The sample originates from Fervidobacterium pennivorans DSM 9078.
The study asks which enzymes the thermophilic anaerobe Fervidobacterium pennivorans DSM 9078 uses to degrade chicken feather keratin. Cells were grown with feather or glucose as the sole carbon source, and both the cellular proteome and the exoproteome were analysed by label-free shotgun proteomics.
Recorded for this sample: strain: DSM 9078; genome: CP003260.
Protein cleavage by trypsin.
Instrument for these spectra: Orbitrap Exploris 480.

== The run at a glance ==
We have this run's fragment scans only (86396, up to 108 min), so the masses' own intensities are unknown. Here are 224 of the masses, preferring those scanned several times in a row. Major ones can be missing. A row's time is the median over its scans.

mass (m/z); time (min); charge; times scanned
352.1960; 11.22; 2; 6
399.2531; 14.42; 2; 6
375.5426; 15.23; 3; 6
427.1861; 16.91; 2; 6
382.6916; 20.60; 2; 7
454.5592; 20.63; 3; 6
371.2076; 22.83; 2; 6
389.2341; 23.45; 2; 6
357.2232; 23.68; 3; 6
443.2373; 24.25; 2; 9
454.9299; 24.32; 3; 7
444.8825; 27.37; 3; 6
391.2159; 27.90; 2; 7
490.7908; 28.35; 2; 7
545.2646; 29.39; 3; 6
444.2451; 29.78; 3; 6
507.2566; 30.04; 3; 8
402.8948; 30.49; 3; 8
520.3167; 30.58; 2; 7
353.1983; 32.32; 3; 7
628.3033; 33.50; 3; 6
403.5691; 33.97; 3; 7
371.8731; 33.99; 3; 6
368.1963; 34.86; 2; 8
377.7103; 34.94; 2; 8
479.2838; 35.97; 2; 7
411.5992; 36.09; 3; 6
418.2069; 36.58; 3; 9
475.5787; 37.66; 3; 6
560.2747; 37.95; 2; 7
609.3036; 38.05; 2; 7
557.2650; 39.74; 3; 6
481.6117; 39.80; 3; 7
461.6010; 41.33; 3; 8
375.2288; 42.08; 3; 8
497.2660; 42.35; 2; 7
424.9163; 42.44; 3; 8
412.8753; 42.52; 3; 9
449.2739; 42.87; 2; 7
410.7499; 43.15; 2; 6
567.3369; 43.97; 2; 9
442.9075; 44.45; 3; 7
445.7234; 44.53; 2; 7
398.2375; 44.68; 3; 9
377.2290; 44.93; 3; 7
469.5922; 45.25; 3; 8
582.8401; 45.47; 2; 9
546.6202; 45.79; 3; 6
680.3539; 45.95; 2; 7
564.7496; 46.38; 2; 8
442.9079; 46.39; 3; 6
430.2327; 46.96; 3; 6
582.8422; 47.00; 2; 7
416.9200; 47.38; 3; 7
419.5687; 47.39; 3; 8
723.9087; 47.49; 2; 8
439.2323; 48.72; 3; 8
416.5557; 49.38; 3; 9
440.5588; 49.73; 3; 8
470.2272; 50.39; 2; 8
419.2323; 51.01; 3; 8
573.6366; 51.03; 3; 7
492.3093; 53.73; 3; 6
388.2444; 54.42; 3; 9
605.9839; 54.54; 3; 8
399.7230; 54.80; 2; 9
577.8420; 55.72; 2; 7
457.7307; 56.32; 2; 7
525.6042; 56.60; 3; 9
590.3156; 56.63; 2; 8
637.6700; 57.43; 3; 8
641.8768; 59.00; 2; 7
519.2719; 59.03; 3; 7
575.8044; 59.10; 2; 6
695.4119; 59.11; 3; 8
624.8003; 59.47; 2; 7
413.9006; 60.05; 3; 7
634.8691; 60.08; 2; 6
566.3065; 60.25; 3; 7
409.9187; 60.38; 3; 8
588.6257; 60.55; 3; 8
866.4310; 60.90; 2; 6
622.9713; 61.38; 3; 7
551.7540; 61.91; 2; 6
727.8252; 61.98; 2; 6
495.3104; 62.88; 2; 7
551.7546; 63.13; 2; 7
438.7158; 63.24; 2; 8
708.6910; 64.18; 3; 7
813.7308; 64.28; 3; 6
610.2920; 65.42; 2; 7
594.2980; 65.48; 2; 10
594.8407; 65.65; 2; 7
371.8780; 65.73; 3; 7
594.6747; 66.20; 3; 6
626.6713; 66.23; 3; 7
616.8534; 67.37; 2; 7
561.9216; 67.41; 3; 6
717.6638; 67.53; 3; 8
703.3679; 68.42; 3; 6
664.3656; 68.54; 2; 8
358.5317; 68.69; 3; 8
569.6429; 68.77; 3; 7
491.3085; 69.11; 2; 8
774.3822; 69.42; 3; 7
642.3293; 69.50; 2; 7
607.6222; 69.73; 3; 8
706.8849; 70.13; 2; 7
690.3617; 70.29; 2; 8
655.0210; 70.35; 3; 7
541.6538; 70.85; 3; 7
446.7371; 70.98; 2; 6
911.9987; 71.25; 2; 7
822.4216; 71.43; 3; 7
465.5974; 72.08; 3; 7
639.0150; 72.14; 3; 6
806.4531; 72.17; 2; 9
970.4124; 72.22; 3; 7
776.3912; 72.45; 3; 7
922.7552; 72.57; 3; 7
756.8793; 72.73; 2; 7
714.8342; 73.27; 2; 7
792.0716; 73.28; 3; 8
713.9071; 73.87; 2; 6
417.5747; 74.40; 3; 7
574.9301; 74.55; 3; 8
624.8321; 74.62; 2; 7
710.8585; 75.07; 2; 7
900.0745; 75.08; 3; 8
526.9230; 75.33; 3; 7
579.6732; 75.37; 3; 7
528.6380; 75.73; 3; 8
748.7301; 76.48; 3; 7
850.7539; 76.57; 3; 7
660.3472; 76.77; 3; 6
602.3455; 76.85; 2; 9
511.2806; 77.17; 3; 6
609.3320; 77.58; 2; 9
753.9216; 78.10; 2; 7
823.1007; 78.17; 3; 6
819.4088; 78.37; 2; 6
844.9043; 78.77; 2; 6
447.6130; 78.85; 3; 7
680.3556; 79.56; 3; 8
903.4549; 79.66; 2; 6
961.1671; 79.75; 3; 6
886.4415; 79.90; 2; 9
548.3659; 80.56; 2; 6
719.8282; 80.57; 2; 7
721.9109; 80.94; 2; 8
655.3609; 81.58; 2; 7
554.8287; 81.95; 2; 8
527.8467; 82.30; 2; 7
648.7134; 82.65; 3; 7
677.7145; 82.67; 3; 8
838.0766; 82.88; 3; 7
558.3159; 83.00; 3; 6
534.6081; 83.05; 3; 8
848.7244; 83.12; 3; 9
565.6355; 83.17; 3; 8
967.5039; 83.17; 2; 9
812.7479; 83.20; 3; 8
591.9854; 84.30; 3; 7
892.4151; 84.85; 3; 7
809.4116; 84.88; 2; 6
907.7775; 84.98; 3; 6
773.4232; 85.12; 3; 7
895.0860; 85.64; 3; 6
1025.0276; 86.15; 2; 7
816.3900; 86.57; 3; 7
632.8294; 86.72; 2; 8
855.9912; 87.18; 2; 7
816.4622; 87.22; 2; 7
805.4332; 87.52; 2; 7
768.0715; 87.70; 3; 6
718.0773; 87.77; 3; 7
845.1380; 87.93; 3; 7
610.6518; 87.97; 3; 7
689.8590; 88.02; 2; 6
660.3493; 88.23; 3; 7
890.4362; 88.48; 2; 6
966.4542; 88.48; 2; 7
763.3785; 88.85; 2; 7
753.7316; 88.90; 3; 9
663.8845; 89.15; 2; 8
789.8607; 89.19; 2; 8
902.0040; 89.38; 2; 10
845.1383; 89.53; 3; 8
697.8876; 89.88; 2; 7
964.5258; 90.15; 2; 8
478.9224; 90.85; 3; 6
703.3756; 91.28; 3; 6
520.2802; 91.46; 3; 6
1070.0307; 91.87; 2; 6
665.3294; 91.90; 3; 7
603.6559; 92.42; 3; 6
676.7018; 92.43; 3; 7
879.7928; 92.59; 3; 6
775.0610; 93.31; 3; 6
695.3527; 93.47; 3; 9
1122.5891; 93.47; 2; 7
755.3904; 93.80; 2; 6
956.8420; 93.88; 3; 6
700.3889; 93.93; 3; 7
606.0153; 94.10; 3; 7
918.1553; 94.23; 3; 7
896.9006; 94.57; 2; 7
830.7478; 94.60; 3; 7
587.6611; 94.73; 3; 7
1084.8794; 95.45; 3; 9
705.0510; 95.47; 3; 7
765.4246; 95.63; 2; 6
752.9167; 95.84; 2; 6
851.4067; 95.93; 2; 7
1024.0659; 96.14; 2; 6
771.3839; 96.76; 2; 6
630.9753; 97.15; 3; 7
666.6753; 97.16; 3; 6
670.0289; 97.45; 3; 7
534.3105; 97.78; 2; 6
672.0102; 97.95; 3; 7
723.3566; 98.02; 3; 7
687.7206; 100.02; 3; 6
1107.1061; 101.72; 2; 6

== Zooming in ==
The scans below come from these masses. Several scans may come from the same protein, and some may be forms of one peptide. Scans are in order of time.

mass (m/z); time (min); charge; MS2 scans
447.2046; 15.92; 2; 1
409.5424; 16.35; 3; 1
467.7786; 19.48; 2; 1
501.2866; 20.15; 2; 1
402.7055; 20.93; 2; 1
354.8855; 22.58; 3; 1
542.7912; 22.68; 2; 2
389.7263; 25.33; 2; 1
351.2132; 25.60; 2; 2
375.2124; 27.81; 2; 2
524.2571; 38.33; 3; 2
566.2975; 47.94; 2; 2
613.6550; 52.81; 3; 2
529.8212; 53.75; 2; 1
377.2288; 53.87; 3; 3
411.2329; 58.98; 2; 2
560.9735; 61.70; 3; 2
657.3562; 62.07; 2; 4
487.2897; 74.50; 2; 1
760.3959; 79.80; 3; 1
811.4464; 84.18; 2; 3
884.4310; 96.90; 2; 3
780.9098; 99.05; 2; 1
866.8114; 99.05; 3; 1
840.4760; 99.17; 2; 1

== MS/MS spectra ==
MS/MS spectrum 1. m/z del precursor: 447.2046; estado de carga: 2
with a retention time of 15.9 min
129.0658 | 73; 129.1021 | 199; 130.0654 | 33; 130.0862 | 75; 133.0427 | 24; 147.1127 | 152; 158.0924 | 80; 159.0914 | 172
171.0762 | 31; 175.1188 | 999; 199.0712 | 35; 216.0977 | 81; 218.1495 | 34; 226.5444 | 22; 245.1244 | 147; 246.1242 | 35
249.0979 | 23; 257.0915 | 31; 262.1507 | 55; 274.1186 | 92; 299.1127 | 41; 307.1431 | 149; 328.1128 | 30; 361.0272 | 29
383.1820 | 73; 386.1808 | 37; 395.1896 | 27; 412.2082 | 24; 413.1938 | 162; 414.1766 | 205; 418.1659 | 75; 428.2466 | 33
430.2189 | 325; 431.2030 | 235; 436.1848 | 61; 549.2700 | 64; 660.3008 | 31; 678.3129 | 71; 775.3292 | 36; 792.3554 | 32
Interpretation: TNELEC[Carbamidomethyl]K [confident]
Peak annotations: 129.10 y1-H2O; 130.09 y1-NH3; 133.04 Imm-C(cam); 147.11 y1; 199.07 b2-NH3; 216.10 b2; 307.14 y2; 328.11 b3-NH3; 436.18 y3; 549.27 y4; 660.30 y5-H2O; 678.31 y5; 775.33 y6-NH3; 792.36 y6

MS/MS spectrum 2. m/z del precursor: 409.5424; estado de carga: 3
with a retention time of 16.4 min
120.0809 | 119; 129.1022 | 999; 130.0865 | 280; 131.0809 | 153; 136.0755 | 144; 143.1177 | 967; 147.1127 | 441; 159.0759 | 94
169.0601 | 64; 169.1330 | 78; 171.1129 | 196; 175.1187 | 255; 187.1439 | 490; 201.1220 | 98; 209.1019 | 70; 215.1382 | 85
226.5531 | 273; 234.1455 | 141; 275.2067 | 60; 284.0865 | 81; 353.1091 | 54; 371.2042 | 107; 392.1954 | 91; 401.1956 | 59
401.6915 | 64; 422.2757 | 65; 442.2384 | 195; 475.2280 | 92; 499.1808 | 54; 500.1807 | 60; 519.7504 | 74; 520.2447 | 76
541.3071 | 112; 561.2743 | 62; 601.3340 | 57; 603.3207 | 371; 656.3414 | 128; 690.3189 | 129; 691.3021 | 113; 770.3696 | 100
Interpretation: GLQSANDVAHSK [confident]
Peak annotations: 129.10 y1-H2O; 130.09 y1-NH3; 143.12 a2; 147.11 y1; 171.11 b2; 234.15 y2; 371.20 y3; 442.24 y4; 519.75 y10-H2O++; 520.24 y10-NH3++; 541.31 y5; 656.34 y6; 770.37 y7

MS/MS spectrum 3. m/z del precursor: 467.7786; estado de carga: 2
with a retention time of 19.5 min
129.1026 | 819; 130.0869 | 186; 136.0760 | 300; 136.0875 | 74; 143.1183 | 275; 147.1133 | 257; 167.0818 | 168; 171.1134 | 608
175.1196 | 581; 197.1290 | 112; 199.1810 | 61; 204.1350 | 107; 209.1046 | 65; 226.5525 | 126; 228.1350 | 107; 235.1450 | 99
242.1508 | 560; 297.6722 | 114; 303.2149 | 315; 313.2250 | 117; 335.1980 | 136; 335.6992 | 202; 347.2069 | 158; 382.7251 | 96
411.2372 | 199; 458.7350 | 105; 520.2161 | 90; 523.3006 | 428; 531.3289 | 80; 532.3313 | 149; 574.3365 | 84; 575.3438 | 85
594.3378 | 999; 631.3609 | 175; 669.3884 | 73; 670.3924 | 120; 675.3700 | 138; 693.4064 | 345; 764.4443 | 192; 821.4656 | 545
Interpretation: LGAVAGYKR [confident]
Peak annotations: 136.08 Imm-Y; 143.12 a2; 171.11 b2; 175.12 y1; 228.14 internal GAV; 242.15 b3; 297.67 y5++; 303.21 y2; 347.21 y6++; 382.73 y7++; 411.24 y8++; 523.30 y4; 594.34 y5; 693.41 y6; 764.44 y7; 821.47 y8

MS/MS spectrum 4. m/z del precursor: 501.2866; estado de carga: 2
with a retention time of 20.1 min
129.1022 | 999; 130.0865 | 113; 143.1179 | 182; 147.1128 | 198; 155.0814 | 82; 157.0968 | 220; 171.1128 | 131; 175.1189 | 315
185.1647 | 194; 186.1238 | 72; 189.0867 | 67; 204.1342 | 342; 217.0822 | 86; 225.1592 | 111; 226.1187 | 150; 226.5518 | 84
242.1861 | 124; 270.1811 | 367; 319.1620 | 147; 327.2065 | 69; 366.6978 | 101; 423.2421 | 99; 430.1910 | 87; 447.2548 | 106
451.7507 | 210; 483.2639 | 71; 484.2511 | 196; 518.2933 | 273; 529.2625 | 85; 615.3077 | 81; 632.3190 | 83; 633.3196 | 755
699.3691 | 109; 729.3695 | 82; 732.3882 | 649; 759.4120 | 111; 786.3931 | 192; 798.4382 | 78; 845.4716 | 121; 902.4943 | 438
Interpretation: VGLVDAKDGK [confident]
Peak annotations: 129.10 a2; 130.09 y1-NH3; 143.12 internal GL-CO; 147.11 y1; 157.10 b2; 171.11 internal GL; 186.12 y2-H2O; 204.13 y2; 242.19 a3; 270.18 b3; 319.16 y3; 366.70 y7++; 423.24 y8++; 430.19 internal DAKD; 447.25 y4; 451.75 y9++; 518.29 y5; 615.31 y6-H2O; 633.32 y6; 732.39 y7; 798.44 b8; 845.47 y8; 902.49 y9

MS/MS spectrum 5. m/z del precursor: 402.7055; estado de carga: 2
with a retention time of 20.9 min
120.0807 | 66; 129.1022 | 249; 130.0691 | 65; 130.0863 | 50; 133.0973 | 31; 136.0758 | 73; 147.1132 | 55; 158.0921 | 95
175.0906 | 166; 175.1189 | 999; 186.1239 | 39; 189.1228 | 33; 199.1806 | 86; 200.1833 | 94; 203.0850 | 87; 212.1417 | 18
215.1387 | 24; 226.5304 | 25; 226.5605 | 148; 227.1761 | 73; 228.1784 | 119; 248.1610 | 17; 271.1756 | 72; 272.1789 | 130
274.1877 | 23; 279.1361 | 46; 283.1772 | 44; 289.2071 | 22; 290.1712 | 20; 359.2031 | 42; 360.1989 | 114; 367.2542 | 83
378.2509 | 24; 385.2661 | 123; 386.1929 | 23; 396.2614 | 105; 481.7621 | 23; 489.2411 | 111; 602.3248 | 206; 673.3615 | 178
Interpretation: MALEGQR [confident]
Peak annotations: 158.09 y1-NH3; 175.09 a2; 175.12 y1; 203.09 b2; 360.20 y3; 489.24 y4; 602.32 y5; 673.36 y6

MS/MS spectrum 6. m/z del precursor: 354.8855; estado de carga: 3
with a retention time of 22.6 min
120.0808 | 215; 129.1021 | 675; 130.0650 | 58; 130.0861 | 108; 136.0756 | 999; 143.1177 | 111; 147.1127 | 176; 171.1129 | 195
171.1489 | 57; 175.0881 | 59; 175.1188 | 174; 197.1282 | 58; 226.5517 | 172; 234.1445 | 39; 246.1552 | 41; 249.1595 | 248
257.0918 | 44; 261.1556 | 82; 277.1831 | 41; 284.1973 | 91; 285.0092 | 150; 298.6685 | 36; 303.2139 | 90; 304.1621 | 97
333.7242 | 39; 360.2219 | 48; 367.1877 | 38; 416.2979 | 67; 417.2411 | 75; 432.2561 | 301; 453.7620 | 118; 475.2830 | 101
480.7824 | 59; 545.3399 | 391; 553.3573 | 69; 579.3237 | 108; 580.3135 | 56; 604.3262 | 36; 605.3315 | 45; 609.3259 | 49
Interpretation: none found

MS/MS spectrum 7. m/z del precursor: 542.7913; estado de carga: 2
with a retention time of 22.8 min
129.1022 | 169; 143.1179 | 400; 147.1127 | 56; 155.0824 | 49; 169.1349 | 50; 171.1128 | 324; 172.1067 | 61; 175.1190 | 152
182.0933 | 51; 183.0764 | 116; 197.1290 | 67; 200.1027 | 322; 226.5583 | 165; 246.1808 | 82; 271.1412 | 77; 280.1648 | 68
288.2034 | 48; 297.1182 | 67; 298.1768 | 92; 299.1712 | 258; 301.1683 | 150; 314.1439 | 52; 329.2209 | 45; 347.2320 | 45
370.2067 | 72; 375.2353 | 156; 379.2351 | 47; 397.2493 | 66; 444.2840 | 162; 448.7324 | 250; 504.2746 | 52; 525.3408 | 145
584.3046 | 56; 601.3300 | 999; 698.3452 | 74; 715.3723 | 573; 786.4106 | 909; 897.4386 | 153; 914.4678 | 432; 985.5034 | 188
Interpretation: VAQANPESIR [confident]
Peak annotations: 143.12 a2; 171.11 b2; 172.11 internal AQ-CO; 175.12 y1; 200.10 internal AQ; 271.14 internal AQA; 288.20 y2; 299.17 b3; 301.17 y5++; 314.14 internal QAN; 370.21 b4; 375.24 y3; 448.73 y8-H2O++; 504.27 y4; 584.30 y5-NH3; 601.33 y5; 698.35 y6-NH3; 715.37 y6; 786.41 y7; 897.44 y8-NH3; 914.47 y8; 985.50 y9

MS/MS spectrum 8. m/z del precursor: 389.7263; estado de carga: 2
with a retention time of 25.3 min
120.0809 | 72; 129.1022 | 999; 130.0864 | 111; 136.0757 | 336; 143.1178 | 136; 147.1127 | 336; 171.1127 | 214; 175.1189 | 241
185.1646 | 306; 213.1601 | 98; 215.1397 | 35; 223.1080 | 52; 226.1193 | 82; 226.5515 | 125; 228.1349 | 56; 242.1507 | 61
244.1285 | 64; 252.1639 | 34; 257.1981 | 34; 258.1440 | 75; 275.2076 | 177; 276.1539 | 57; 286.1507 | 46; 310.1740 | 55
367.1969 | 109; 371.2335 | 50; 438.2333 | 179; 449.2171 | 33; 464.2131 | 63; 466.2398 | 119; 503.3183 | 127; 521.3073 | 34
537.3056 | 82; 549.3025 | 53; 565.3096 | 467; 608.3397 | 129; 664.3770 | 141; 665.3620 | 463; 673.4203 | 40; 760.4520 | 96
Compared with scan 3, the neutral mass is about 156.10 Da lighter. Recurring here: scan 3's b2 and b3. Moved by the same mass: that scan's y2 to 147.11 (y1 here), y4 to 367.20 (y3 here), y5 to 438.23 (y4 here), y6 to 537.31 (y5 here), y7 to 608.34 (y6 here).
Interpretation: LGAVAGYK [confident]
Peak annotations: 129.10 y1-H2O; 130.09 y1-NH3; 136.08 Imm-Y; 143.12 a2; 147.11 y1; 171.11 b2; 228.13 internal GAV; 242.15 b3; 310.17 y2; 367.20 y3; 438.23 y4; 537.31 y5; 608.34 y6; 665.36 y7
Likely also present: IKYSGILDKK [z=3] - 275.21 y2; 503.32 y4; 549.30 b5; 673.42 y6; 760.45 y7

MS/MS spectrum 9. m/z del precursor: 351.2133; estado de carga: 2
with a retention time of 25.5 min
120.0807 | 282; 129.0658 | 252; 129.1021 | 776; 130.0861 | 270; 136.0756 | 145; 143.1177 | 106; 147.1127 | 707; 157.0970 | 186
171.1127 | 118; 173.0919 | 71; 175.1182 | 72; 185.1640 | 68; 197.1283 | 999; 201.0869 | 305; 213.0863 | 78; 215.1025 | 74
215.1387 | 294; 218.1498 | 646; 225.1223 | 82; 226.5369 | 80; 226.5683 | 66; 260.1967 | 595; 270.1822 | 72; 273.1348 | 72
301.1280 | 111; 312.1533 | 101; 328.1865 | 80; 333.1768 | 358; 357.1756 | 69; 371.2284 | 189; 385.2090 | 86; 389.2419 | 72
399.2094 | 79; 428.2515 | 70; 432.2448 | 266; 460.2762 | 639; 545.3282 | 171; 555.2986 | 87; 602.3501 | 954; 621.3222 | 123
Against scan 4, the neutral mass is about 300.15 Da lighter. Recurring here: that scan's b2, b3 and y1. Moved by the same mass: scan 4's y5 to 218.15 (y2 here), y6 to 333.18 (y3 here), y7 to 432.24 (y4 here), y8 to 545.33 (y5 here), y9 to 602.35 (y6 here).
Interpretation: VGLVDAK [confident]
Peak annotations: 129.10 a2; 130.09 y1-NH3; 143.12 internal GL-CO; 147.11 y1; 157.10 b2; 171.11 internal GL; 215.10 internal VD; 218.15 y2; 270.18 b3; 328.19 internal LVD; 333.18 y3; 385.21 internal GLVD; 432.24 y4; 545.33 y5; 602.35 y6

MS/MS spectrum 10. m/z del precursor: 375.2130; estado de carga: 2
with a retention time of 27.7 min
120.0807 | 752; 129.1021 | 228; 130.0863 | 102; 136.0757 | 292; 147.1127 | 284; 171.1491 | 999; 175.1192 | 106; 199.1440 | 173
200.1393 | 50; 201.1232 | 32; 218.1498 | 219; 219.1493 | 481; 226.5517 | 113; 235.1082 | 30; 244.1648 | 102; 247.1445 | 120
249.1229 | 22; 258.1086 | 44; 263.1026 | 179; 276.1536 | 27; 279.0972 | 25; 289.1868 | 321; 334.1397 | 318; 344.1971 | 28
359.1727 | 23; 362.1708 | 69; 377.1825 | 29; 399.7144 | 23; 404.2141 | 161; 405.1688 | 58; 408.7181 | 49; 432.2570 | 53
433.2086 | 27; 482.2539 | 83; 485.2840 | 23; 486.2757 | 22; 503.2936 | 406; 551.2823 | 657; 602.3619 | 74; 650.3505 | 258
Interpretation: VVFDAAK [confident]
Peak annotations: 120.08 Imm-F; 129.10 y1-H2O; 130.09 y1-NH3; 147.11 y1; 171.15 a2; 199.14 b2; 200.14 y2-H2O; 201.12 y2-NH3; 218.15 y2; 219.15 internal VF-CO; 235.11 internal FD-CO; 247.14 internal VF; 258.11 internal DAA; 263.10 internal FD; 289.19 y3; 334.14 internal FDA; 362.17 internal VFD; 404.21 y4; 433.21 internal VFDA; 551.28 y5; 650.35 y6

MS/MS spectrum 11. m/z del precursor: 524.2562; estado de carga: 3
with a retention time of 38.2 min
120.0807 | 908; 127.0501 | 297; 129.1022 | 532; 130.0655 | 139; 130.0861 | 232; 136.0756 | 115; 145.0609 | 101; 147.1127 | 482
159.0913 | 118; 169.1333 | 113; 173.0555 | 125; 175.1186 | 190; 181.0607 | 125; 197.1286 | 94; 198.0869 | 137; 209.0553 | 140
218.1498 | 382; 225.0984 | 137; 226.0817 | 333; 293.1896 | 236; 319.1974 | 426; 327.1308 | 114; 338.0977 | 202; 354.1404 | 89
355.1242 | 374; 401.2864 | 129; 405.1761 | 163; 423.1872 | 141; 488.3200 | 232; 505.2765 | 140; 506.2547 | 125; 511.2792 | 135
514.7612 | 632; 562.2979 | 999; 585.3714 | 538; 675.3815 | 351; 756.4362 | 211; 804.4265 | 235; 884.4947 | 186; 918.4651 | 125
Interpretation: GDFTEHQGNPSLLR [confident]
Peak annotations: 120.08 Imm-F; 145.06 a2; 173.06 b2; 175.12 y1; 293.19 y5++; 401.29 y3; 488.32 y4; 511.28 y9++; 585.37 y5; 756.44 y7; 884.49 y8
Likely also present: QNELGWTAK [z=2] - 147.11 y1; 218.15 y2; 319.20 y3; 505.28 y4; 562.30 y5; 675.38 y6; 804.43 y7; 918.47 y8

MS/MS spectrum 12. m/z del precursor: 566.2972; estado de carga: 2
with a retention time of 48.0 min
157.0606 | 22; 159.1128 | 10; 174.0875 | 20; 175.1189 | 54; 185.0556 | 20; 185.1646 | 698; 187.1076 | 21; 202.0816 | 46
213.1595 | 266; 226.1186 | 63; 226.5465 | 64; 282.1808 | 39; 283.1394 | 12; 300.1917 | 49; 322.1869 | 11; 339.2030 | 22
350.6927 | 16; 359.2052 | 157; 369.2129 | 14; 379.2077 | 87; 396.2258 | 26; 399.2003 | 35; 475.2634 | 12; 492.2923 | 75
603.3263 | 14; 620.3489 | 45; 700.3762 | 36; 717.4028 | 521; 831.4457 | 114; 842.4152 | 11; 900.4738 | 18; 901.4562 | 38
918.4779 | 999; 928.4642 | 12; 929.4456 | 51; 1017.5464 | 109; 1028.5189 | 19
Interpretation: no peptide assigned
Several fragments fit a peptide of similar m/z: IVSNPQLGFR [z=2] - 175.12 y1; 213.16 b2; 300.19 b3; 322.19 y2; 379.21 y3; 492.29 y4; 620.35 y5; 717.40 y6; 831.45 y7; 918.48 y8; 1017.55 y9

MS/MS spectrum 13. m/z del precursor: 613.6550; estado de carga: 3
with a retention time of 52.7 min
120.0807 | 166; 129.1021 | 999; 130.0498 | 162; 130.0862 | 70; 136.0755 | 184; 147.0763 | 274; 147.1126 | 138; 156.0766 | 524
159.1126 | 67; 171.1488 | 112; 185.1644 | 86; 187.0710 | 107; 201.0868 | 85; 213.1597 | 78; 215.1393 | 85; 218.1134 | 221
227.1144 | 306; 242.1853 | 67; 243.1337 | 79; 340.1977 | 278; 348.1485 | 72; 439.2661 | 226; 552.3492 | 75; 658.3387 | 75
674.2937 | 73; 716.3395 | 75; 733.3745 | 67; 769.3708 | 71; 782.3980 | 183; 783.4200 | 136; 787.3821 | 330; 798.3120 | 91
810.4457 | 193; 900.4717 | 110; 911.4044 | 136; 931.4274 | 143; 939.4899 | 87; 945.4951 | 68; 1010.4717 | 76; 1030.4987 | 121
Interpretation: KFPESEIFKAEEVSAK [possible]
Peak annotations: 120.08 Imm-F; 129.10 y1-H2O; 130.09 y1-NH3; 147.11 y1; 716.34 y7-NH3; 733.37 y7; 782.40 y14++

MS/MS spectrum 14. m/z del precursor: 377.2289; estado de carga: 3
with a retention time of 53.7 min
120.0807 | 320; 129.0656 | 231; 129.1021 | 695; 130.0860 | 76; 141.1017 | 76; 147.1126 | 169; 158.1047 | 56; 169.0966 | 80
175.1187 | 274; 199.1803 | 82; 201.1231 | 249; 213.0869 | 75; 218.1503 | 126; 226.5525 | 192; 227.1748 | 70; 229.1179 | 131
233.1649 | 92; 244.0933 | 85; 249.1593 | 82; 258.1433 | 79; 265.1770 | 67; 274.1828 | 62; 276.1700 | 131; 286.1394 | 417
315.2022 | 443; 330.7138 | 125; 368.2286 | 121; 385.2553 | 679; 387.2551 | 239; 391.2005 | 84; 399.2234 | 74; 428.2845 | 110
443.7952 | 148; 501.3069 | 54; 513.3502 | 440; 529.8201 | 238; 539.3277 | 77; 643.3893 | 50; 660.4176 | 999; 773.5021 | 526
Interpretation: AGDILFKPLR [confident]
Peak annotations: 120.08 Imm-F; 129.07 b2; 175.12 y1; 199.18 internal IL-CO; 201.12 internal DI-CO; 227.17 internal IL; 229.12 internal DI; 244.09 b3; 276.17 internal FK; 286.14 internal GDI; 330.71 y5++; 368.23 y3-NH3; 385.26 y3; 387.26 y6++; 399.22 internal GDIL; 443.80 y7++; 501.31 y8++; 513.35 y4; 529.82 y9++; 643.39 y5-NH3; 660.42 y5; 773.50 y6

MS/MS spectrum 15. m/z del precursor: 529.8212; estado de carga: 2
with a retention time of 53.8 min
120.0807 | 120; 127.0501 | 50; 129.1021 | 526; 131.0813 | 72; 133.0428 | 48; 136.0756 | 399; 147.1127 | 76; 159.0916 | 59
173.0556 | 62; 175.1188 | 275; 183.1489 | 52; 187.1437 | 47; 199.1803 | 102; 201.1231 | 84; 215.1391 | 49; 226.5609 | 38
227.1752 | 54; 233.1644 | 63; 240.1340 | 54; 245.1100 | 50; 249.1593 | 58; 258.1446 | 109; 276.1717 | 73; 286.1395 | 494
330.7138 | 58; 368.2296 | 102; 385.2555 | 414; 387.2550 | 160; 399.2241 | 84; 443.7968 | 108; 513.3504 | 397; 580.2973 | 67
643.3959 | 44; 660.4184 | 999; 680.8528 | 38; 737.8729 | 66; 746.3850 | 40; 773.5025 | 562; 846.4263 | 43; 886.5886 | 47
Compared with scan 14, this peptide measures about 71.04 Da lighter. The peaks in common include scan 14's y1, y3, y4, y5, y5++, y6, y6++ and y7++. Shifted by that mass: scan 14's b3 to 173.06 (b2 here).
Interpretation: GDILFKPLR [confident]
Peak annotations: 120.08 Imm-F; 173.06 b2; 175.12 y1; 199.18 internal IL-CO; 227.18 internal IL; 258.14 a3; 276.17 internal FK; 286.14 b3; 330.71 y5++; 368.23 y3-NH3; 385.26 y3; 387.26 y6++; 399.22 b4; 443.80 y7++; 513.35 y4; 643.40 y5-NH3; 660.42 y5; 773.50 y6; 886.59 y7

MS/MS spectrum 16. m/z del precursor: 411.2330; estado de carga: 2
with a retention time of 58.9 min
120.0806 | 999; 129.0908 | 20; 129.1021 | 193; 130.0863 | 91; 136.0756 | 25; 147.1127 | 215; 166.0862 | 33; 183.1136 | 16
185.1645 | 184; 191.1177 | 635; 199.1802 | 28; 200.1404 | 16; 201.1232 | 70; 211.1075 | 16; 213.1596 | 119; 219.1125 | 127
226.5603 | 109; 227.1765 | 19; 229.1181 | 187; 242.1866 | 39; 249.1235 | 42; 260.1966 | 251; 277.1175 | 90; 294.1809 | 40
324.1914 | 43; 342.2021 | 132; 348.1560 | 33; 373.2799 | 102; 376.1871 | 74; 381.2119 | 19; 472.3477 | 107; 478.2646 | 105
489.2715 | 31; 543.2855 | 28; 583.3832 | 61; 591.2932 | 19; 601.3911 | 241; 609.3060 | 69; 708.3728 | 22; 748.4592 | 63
Interpretation: LVMPSFK [confident]
Peak annotations: 120.08 Imm-F; 129.10 y1-H2O; 130.09 y1-NH3; 147.11 y1; 185.16 a2; 213.16 b2; 294.18 y2; 381.21 y3; 478.26 y4; 591.29 y5-H2O; 609.31 y5; 708.37 y6
Likely also present: AFEVILK [z=2] - 219.11 b2; 260.20 y2; 348.16 b3; 373.28 y3; 472.35 y4; 601.39 y5; 748.46 y6

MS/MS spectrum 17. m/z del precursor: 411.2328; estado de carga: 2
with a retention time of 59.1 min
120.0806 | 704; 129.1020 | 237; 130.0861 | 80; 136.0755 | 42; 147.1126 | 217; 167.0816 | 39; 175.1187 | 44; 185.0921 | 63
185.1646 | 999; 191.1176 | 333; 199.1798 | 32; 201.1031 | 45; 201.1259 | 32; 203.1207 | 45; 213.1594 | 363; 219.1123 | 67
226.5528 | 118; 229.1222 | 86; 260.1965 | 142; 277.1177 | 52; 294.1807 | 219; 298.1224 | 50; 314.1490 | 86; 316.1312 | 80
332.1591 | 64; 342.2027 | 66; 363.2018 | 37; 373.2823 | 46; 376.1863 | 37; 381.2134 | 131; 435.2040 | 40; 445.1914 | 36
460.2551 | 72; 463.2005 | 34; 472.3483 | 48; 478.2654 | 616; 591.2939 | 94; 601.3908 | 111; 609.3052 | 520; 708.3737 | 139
The same precursor as scan 16 and at about the same time. Recurring here: that scan's b2, y1, y2, y3, y4, y5 and y6.
Interpretation: LVMPSFK [confident]
Peak annotations: 120.08 Imm-F; 129.10 y1-H2O; 130.09 y1-NH3; 147.11 y1; 167.08 internal PS-H2O; 185.09 internal PS; 185.16 a2; 213.16 b2; 294.18 y2; 298.12 internal MPS-H2O; 314.15 internal PSF-H2O; 316.13 internal MPS; 332.16 internal PSF; 363.20 y3-H2O; 381.21 y3; 460.26 y4-H2O; 463.20 internal MPSF; 478.27 y4; 591.29 y5-H2O; 609.31 y5; 708.37 y6

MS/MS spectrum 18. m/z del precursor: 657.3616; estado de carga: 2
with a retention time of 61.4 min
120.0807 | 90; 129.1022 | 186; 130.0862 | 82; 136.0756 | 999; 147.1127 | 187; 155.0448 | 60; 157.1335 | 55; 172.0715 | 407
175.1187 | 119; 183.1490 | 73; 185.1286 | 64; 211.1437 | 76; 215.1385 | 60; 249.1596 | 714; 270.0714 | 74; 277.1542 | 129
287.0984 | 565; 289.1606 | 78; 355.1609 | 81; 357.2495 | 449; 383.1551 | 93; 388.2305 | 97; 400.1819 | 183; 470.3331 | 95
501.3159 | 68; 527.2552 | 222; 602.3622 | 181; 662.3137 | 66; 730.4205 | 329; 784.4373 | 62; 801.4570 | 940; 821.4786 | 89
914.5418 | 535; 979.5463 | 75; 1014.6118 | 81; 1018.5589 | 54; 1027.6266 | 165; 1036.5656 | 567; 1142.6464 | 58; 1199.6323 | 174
Interpretation: NGDLLAQTIVNR [confident]
Peak annotations: 155.04 b2-NH3; 157.13 internal LA-CO; 172.07 b2; 175.12 y1; 185.13 internal LA; 215.14 internal TI; 270.07 b3-NH3; 287.10 b3; 289.16 y2; 383.16 b4-NH3; 388.23 y3; 400.18 b4; 501.32 y4; 602.36 y5; 730.42 y6; 784.44 y7-NH3; 801.46 y7; 914.54 y8; 1027.63 y9; 1142.65 y10
Likely also present: IYGGTSTYLPIK [z=2] - 147.11 y1; 277.15 b2; 357.25 y3; 470.33 y4; 821.48 y7; 979.55 y9; 1036.57 y10; 1199.63 y11

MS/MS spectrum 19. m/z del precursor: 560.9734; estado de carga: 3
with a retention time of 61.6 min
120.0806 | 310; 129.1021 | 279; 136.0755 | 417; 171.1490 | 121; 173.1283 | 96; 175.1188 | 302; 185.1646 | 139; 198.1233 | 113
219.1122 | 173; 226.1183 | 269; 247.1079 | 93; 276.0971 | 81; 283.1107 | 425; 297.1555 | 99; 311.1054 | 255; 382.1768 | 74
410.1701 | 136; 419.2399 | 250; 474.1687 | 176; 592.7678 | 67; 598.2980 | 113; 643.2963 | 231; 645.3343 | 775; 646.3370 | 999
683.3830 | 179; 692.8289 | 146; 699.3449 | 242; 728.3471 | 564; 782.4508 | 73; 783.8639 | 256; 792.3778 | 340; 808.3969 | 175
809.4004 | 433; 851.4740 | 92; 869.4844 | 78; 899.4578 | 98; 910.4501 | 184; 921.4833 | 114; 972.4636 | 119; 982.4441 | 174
Interpretation: ALRGDLGVSITYYPR [probable]
Peak annotations: 136.08 Imm-Y; 175.12 y1; 598.30 y4; 683.38 b7; 699.34 y5; 782.45 b8; 851.47 b9-H2O; 869.48 b9; 899.46 y7
Likely also present: M[Oxidation]YYPEPFR [z=2] - 311.11 b2; 419.24 y3; 474.17 b3; 645.33 y5; 808.40 y6

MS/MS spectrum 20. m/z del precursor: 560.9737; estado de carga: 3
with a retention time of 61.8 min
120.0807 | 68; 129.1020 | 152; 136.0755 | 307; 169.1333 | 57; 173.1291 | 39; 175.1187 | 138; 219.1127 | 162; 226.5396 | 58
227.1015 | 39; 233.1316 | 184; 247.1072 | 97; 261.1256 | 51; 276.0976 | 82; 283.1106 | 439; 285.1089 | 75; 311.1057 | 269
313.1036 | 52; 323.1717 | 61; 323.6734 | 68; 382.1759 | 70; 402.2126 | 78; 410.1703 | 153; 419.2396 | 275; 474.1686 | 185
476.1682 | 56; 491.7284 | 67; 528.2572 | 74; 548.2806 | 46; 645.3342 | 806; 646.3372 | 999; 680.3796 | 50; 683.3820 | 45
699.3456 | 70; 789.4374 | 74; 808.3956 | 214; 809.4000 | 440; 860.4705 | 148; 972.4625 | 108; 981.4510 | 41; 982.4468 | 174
The same precursor as scan 19 and at about the same time. The peaks in common include scan 19's b7, y1 and y5.
Interpretation: ALRGDLGVSITYYPR [possible]
Peak annotations: 136.08 Imm-Y; 175.12 y1; 683.38 b7; 699.35 y5
Likely also present: M[Oxidation]YYPEPFR [z=2] - 311.11 b2; 419.24 y3; 474.17 b3; 548.28 y4; 645.33 y5; 808.40 y6

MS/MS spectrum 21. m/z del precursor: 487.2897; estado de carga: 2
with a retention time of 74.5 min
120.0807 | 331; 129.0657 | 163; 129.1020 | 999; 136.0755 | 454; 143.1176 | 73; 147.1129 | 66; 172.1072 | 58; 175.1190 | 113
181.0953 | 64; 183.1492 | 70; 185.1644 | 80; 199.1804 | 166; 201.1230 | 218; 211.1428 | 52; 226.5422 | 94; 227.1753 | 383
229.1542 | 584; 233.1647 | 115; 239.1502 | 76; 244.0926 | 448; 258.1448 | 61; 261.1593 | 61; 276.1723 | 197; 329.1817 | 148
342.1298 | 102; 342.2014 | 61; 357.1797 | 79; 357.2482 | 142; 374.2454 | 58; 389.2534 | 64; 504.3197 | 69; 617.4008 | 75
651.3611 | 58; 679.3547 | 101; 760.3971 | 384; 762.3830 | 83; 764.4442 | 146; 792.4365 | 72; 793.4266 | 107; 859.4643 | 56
Relative to scan 14, the neutral mass is about 156.10 Da lighter. The peaks in common include scan 14's b2 and b3. Moved by the same mass: scan 14's y3 to 229.15 (y2 here), y4 to 357.25 (y3 here), y5 to 504.32 (y4 here), y6 to 617.40 (y5 here).
Interpretation: AGDILFKPL [confident]
Peak annotations: 120.08 Imm-F; 129.07 b2; 211.14 y2-H2O; 229.15 y2; 244.09 b3; 329.18 a4; 342.20 internal DIL; 357.18 b4; 357.25 y3; 374.25 internal ILF; 389.25 internal LFK; 504.32 y4; 617.40 y5

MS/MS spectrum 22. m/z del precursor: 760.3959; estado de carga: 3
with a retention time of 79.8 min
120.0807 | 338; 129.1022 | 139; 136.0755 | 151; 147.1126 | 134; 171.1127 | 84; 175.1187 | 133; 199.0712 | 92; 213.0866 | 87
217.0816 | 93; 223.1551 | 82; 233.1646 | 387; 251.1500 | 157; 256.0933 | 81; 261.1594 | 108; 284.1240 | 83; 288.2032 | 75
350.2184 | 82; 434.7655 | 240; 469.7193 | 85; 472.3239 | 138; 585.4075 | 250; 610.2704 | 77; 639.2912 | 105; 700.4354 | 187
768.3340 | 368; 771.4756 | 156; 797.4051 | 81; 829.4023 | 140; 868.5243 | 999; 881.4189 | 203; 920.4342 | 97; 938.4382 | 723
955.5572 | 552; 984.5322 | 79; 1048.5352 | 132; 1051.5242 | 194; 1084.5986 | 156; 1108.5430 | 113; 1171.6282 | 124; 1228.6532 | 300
Interpretation: HLVC[Carbamidomethyl]EELGLGSESPADIAIIR [confident]
Peak annotations: 171.11 internal LG; 175.12 y1; 199.07 internal SE-H2O; 217.08 internal SE; 223.16 a2; 251.15 b2; 284.12 internal PAD; 288.20 y2; 350.22 b3; 434.77 y8++; 469.72 b8++; 472.32 y4; 585.41 y5; 639.29 b5; 700.44 y6; 768.33 b6; 771.48 y7; 868.52 y8; 881.42 b7; 920.43 b8-H2O; 938.44 b8; 955.56 y9; 1051.52 b9; 1084.60 y10; 1108.54 b10; 1171.63 y11; 1228.65 y12

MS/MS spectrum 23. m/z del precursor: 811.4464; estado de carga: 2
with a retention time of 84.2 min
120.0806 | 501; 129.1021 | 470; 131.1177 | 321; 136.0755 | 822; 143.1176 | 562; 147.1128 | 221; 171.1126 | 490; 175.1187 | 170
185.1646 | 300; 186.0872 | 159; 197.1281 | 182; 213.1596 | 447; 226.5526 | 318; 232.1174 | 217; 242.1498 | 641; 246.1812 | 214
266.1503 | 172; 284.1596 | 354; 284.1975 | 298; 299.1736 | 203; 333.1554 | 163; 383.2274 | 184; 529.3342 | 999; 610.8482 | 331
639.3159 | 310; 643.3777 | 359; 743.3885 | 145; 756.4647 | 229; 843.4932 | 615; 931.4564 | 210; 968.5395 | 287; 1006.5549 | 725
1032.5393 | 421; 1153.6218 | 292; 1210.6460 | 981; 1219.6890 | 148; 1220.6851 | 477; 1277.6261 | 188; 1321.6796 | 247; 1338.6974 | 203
Interpretation: GIIQGFYSLNPSVVK [probable]
Peak annotations: 120.08 Imm-F; 129.10 y1-H2O; 136.08 Imm-Y; 143.12 a2; 147.11 y1; 171.11 b2; 186.09 internal QG; 242.15 internal IQ; 246.18 y2; 266.15 internal PSV-H2O; 284.16 internal PSV; 284.20 b3; 299.17 internal IQG; 333.16 internal QGF; 383.23 internal PSVV; 529.33 y5; 643.38 y6; 756.46 y7; 843.49 y8; 1006.55 y9; 1153.62 y10; 1210.65 y11; 1321.68 y12-NH3; 1338.70 y12

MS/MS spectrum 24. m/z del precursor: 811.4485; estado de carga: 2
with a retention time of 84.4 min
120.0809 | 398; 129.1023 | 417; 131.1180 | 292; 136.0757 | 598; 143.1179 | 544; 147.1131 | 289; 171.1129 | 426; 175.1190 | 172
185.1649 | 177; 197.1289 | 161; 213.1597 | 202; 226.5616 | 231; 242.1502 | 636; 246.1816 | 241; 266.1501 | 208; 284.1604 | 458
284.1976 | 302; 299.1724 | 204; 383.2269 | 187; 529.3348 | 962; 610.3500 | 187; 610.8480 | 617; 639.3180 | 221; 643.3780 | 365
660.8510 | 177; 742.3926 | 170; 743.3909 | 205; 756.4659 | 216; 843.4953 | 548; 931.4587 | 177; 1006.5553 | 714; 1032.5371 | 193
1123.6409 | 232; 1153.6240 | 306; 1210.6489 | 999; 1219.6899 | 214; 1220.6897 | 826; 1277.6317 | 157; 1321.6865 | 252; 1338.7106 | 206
Same precursor as scan 23 and at about the same time. The peaks in common include scan 23's y5, y6, y7, y8, y9, y10, y11 and y12.
Interpretation: GIIQGFYSLNPSVVK [confident]
Peak annotations: 120.08 Imm-F; 129.10 y1-H2O; 136.08 Imm-Y; 143.12 a2; 147.11 y1; 171.11 b2; 242.15 internal IQ; 246.18 y2; 266.15 internal PSV-H2O; 284.16 internal PSV; 284.20 b3; 299.17 internal IQG; 383.23 internal PSVV; 529.33 y5; 643.38 y6; 660.85 y12-H2O++; 756.47 y7; 843.50 y8; 1006.56 y9; 1153.62 y10; 1210.65 y11; 1321.69 y12-NH3; 1338.71 y12

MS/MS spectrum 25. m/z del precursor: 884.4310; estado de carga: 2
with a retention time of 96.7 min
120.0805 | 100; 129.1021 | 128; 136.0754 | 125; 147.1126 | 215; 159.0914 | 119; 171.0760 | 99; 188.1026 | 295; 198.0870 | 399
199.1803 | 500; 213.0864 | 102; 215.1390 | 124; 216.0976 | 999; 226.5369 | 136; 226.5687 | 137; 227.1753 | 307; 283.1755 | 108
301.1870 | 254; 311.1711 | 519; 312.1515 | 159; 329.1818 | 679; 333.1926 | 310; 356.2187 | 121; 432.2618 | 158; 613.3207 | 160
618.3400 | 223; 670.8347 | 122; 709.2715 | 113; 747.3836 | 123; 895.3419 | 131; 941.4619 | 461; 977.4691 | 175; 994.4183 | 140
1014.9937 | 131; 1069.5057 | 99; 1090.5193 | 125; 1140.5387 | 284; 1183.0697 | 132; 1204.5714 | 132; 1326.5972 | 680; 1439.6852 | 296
Interpretation: NTLIGEYTEEWVWK [confident]
Peak annotations: 129.10 y1-H2O; 136.08 Imm-Y; 147.11 y1; 159.09 Imm-W; 188.10 a2; 198.09 b2-H2O; 199.18 internal LI-CO; 215.14 internal TL; 216.10 b2; 227.18 internal LI; 301.19 a3; 311.17 b3-H2O; 312.15 b3-NH3; 329.18 b3; 333.19 y2; 432.26 y3; 618.34 y4; 747.38 y5; 977.47 y7; 1140.54 y8; 1326.60 y10; 1439.69 y11

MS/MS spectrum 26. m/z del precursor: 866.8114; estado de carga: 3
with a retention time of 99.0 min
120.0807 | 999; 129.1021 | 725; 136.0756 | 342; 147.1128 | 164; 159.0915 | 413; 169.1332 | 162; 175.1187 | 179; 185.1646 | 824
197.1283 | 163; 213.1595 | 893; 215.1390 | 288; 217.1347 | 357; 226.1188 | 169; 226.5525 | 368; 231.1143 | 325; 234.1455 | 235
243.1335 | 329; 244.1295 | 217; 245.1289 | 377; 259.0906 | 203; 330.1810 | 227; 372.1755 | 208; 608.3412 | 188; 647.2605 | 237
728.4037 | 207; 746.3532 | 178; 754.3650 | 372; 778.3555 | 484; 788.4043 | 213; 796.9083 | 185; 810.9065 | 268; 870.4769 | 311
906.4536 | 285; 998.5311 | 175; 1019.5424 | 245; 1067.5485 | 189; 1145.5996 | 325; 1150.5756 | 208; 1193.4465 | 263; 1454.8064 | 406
Interpretation: VLLEEFGIDKPVIFQYVNFISK [probable]
Peak annotations: 120.08 Imm-F; 129.10 y1-H2O; 136.08 Imm-Y; 147.11 y1; 185.16 a2; 213.16 b2; 234.15 y2; 372.18 internal LEE; 608.34 y5; 870.48 y7; 998.53 y8; 1145.60 y9; 1454.81 y12

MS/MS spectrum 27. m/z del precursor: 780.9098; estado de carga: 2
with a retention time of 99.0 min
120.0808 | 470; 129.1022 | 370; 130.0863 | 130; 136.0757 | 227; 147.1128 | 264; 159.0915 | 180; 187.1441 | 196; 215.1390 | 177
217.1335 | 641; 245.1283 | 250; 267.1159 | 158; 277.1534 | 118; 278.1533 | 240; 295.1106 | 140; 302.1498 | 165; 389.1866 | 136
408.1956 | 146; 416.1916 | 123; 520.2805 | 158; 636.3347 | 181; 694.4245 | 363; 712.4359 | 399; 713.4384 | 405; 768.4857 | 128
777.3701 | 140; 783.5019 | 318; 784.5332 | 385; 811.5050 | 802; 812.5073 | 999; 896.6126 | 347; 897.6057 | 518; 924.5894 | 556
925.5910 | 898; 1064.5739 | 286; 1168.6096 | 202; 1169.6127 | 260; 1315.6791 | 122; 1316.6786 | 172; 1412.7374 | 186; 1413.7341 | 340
Interpretation: MYIVGIDLGGTFFK [possible]
Peak annotations: 120.08 Imm-F; 129.10 y1-H2O; 130.09 y1-NH3; 136.08 Imm-Y; 147.11 y1; 267.12 a2; 277.15 y2-NH3; 295.11 b2; 408.20 b3; 1412.74 y13-NH3

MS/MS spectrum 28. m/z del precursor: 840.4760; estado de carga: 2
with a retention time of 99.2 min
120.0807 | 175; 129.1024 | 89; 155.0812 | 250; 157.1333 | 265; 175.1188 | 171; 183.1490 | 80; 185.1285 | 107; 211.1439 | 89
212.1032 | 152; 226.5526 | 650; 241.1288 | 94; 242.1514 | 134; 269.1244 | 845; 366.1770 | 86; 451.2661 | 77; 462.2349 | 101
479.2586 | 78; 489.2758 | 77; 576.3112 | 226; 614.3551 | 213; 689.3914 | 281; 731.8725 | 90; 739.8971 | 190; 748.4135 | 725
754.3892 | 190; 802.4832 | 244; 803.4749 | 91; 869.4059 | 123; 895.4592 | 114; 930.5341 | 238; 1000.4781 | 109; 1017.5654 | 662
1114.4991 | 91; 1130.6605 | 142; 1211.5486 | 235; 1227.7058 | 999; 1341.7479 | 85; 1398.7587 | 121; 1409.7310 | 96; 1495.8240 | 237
Interpretation: AIPGNPLSQLLSNLSR [confident]
Peak annotations: 155.08 internal PG; 157.13 a2; 175.12 y1; 183.15 internal IP-CO; 185.13 b2; 211.14 internal IP; 212.10 internal NP; 242.15 internal QL; 269.12 internal PGN; 366.18 internal PGNP; 479.26 internal PGNPL; 489.28 y4; 576.31 y5; 614.36 y11++; 689.39 y6; 739.90 y14-NH3++; 748.41 y14++; 802.48 y7; 930.53 y8; 1017.57 y9; 1130.66 y10; 1227.71 y11; 1341.75 y12; 1398.76 y13; 1495.82 y14

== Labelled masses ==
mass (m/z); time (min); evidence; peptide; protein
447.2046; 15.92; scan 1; TNELEC[Carbamidomethyl]K; Uncharacterized protein (H9UE47)
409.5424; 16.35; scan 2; GLQSANDVAHSK; Uncharacterized protein (H9UE47)
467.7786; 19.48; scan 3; LGAVAGYKR; ABC-type dipeptide/oligopeptide/nickel transport system, permease component (H9UAK5)
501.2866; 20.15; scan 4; VGLVDAKDGK; Transcriptional regulator/sugar kinase (H9UAC4)
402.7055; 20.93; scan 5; MALEGQR; Transcriptional regulator/sugar kinase (H9UAC4)
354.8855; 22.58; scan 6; unassigned; -
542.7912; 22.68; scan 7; VAQANPESIR; ABC-type dipeptide/oligopeptide/nickel transport system, permease component (H9UAK5)
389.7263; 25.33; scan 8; LGAVAGYK; ABC-type dipeptide/oligopeptide/nickel transport system, permease component (H9UAK5)
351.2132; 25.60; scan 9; VGLVDAK; Transcriptional regulator/sugar kinase (H9UAC4)
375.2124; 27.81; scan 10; VVFDAAK; Transcriptional regulator/sugar kinase (H9UAC4)
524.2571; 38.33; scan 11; GDFTEHQGNPSLLR; Uncharacterized protein (H9UE47)
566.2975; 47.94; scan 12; unassigned; -
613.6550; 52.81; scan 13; KFPESEIFKAEEVSAK (uncertain); Transcriptional regulator/sugar kinase (H9UAC4), if the peptide is right
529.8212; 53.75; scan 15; GDILFKPLR; Transcriptional regulator/sugar kinase (H9UAC4)
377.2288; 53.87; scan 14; AGDILFKPLR; Transcriptional regulator/sugar kinase (H9UAC4)
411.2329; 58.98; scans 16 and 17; LVMPSFK; Transcriptional regulator/sugar kinase (H9UAC4)
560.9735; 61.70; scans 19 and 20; ALRGDLGVSITYYPR; ABC-type dipeptide/oligopeptide/nickel transport system, permease component (H9UAK5)
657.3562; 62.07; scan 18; NGDLLAQTIVNR; Transcriptional regulator/sugar kinase (H9UAC4)
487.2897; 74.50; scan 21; AGDILFKPL; Transcriptional regulator/sugar kinase (H9UAC4)
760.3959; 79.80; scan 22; HLVC[Carbamidomethyl]EELGLGSESPADIAIIR; Uncharacterized protein (H9UE47)
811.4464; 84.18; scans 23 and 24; GIIQGFYSLNPSVVK; Uncharacterized protein (H9UE47)
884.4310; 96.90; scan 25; NTLIGEYTEEWVWK; Uncharacterized protein (H9UE47)
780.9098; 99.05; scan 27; MYIVGIDLGGTFFK (only a guess); Transcriptional regulator/sugar kinase (H9UAC4), if the peptide is right
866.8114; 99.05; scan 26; VLLEEFGIDKPVIFQYVNFISK; ABC-type dipeptide/oligopeptide/nickel transport system, permease component (H9UAK5)
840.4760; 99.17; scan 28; AIPGNPLSQLLSNLSR; ABC-type dipeptide/oligopeptide/nickel transport system, permease component (H9UAK5)

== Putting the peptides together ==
- Scans 1, 2, 11, 22, 23, 24 and 25: 6 peptides of Uncharacterized protein (Ferpe_1737, H9UE47). These scans cover residues 56-69, 98-118, 152-172 and 221-247 of its 327 residues.
- Scans 3, 7, 8, 19, 26 and 28: 6 peptides of ABC-type dipeptide/oligopeptide/nickel transport system, permease component (Ferpe_0408, H9UAK5). These scans cover residues 34-59, 64-100 and 131-139 of its 338 residues. Scan 20 may belong here too.
- Scans 4, 5, 9, 10, 14, 15, 16, 17, 18 and 21: 9 peptides of Transcriptional regulator/sugar kinase (Ferpe_0326, H9UAC4). These scans cover residues 15-24, 190-196, 213-231, 261-270 and 276-282 of its 313 residues. Scans 13 and 27 may belong here too.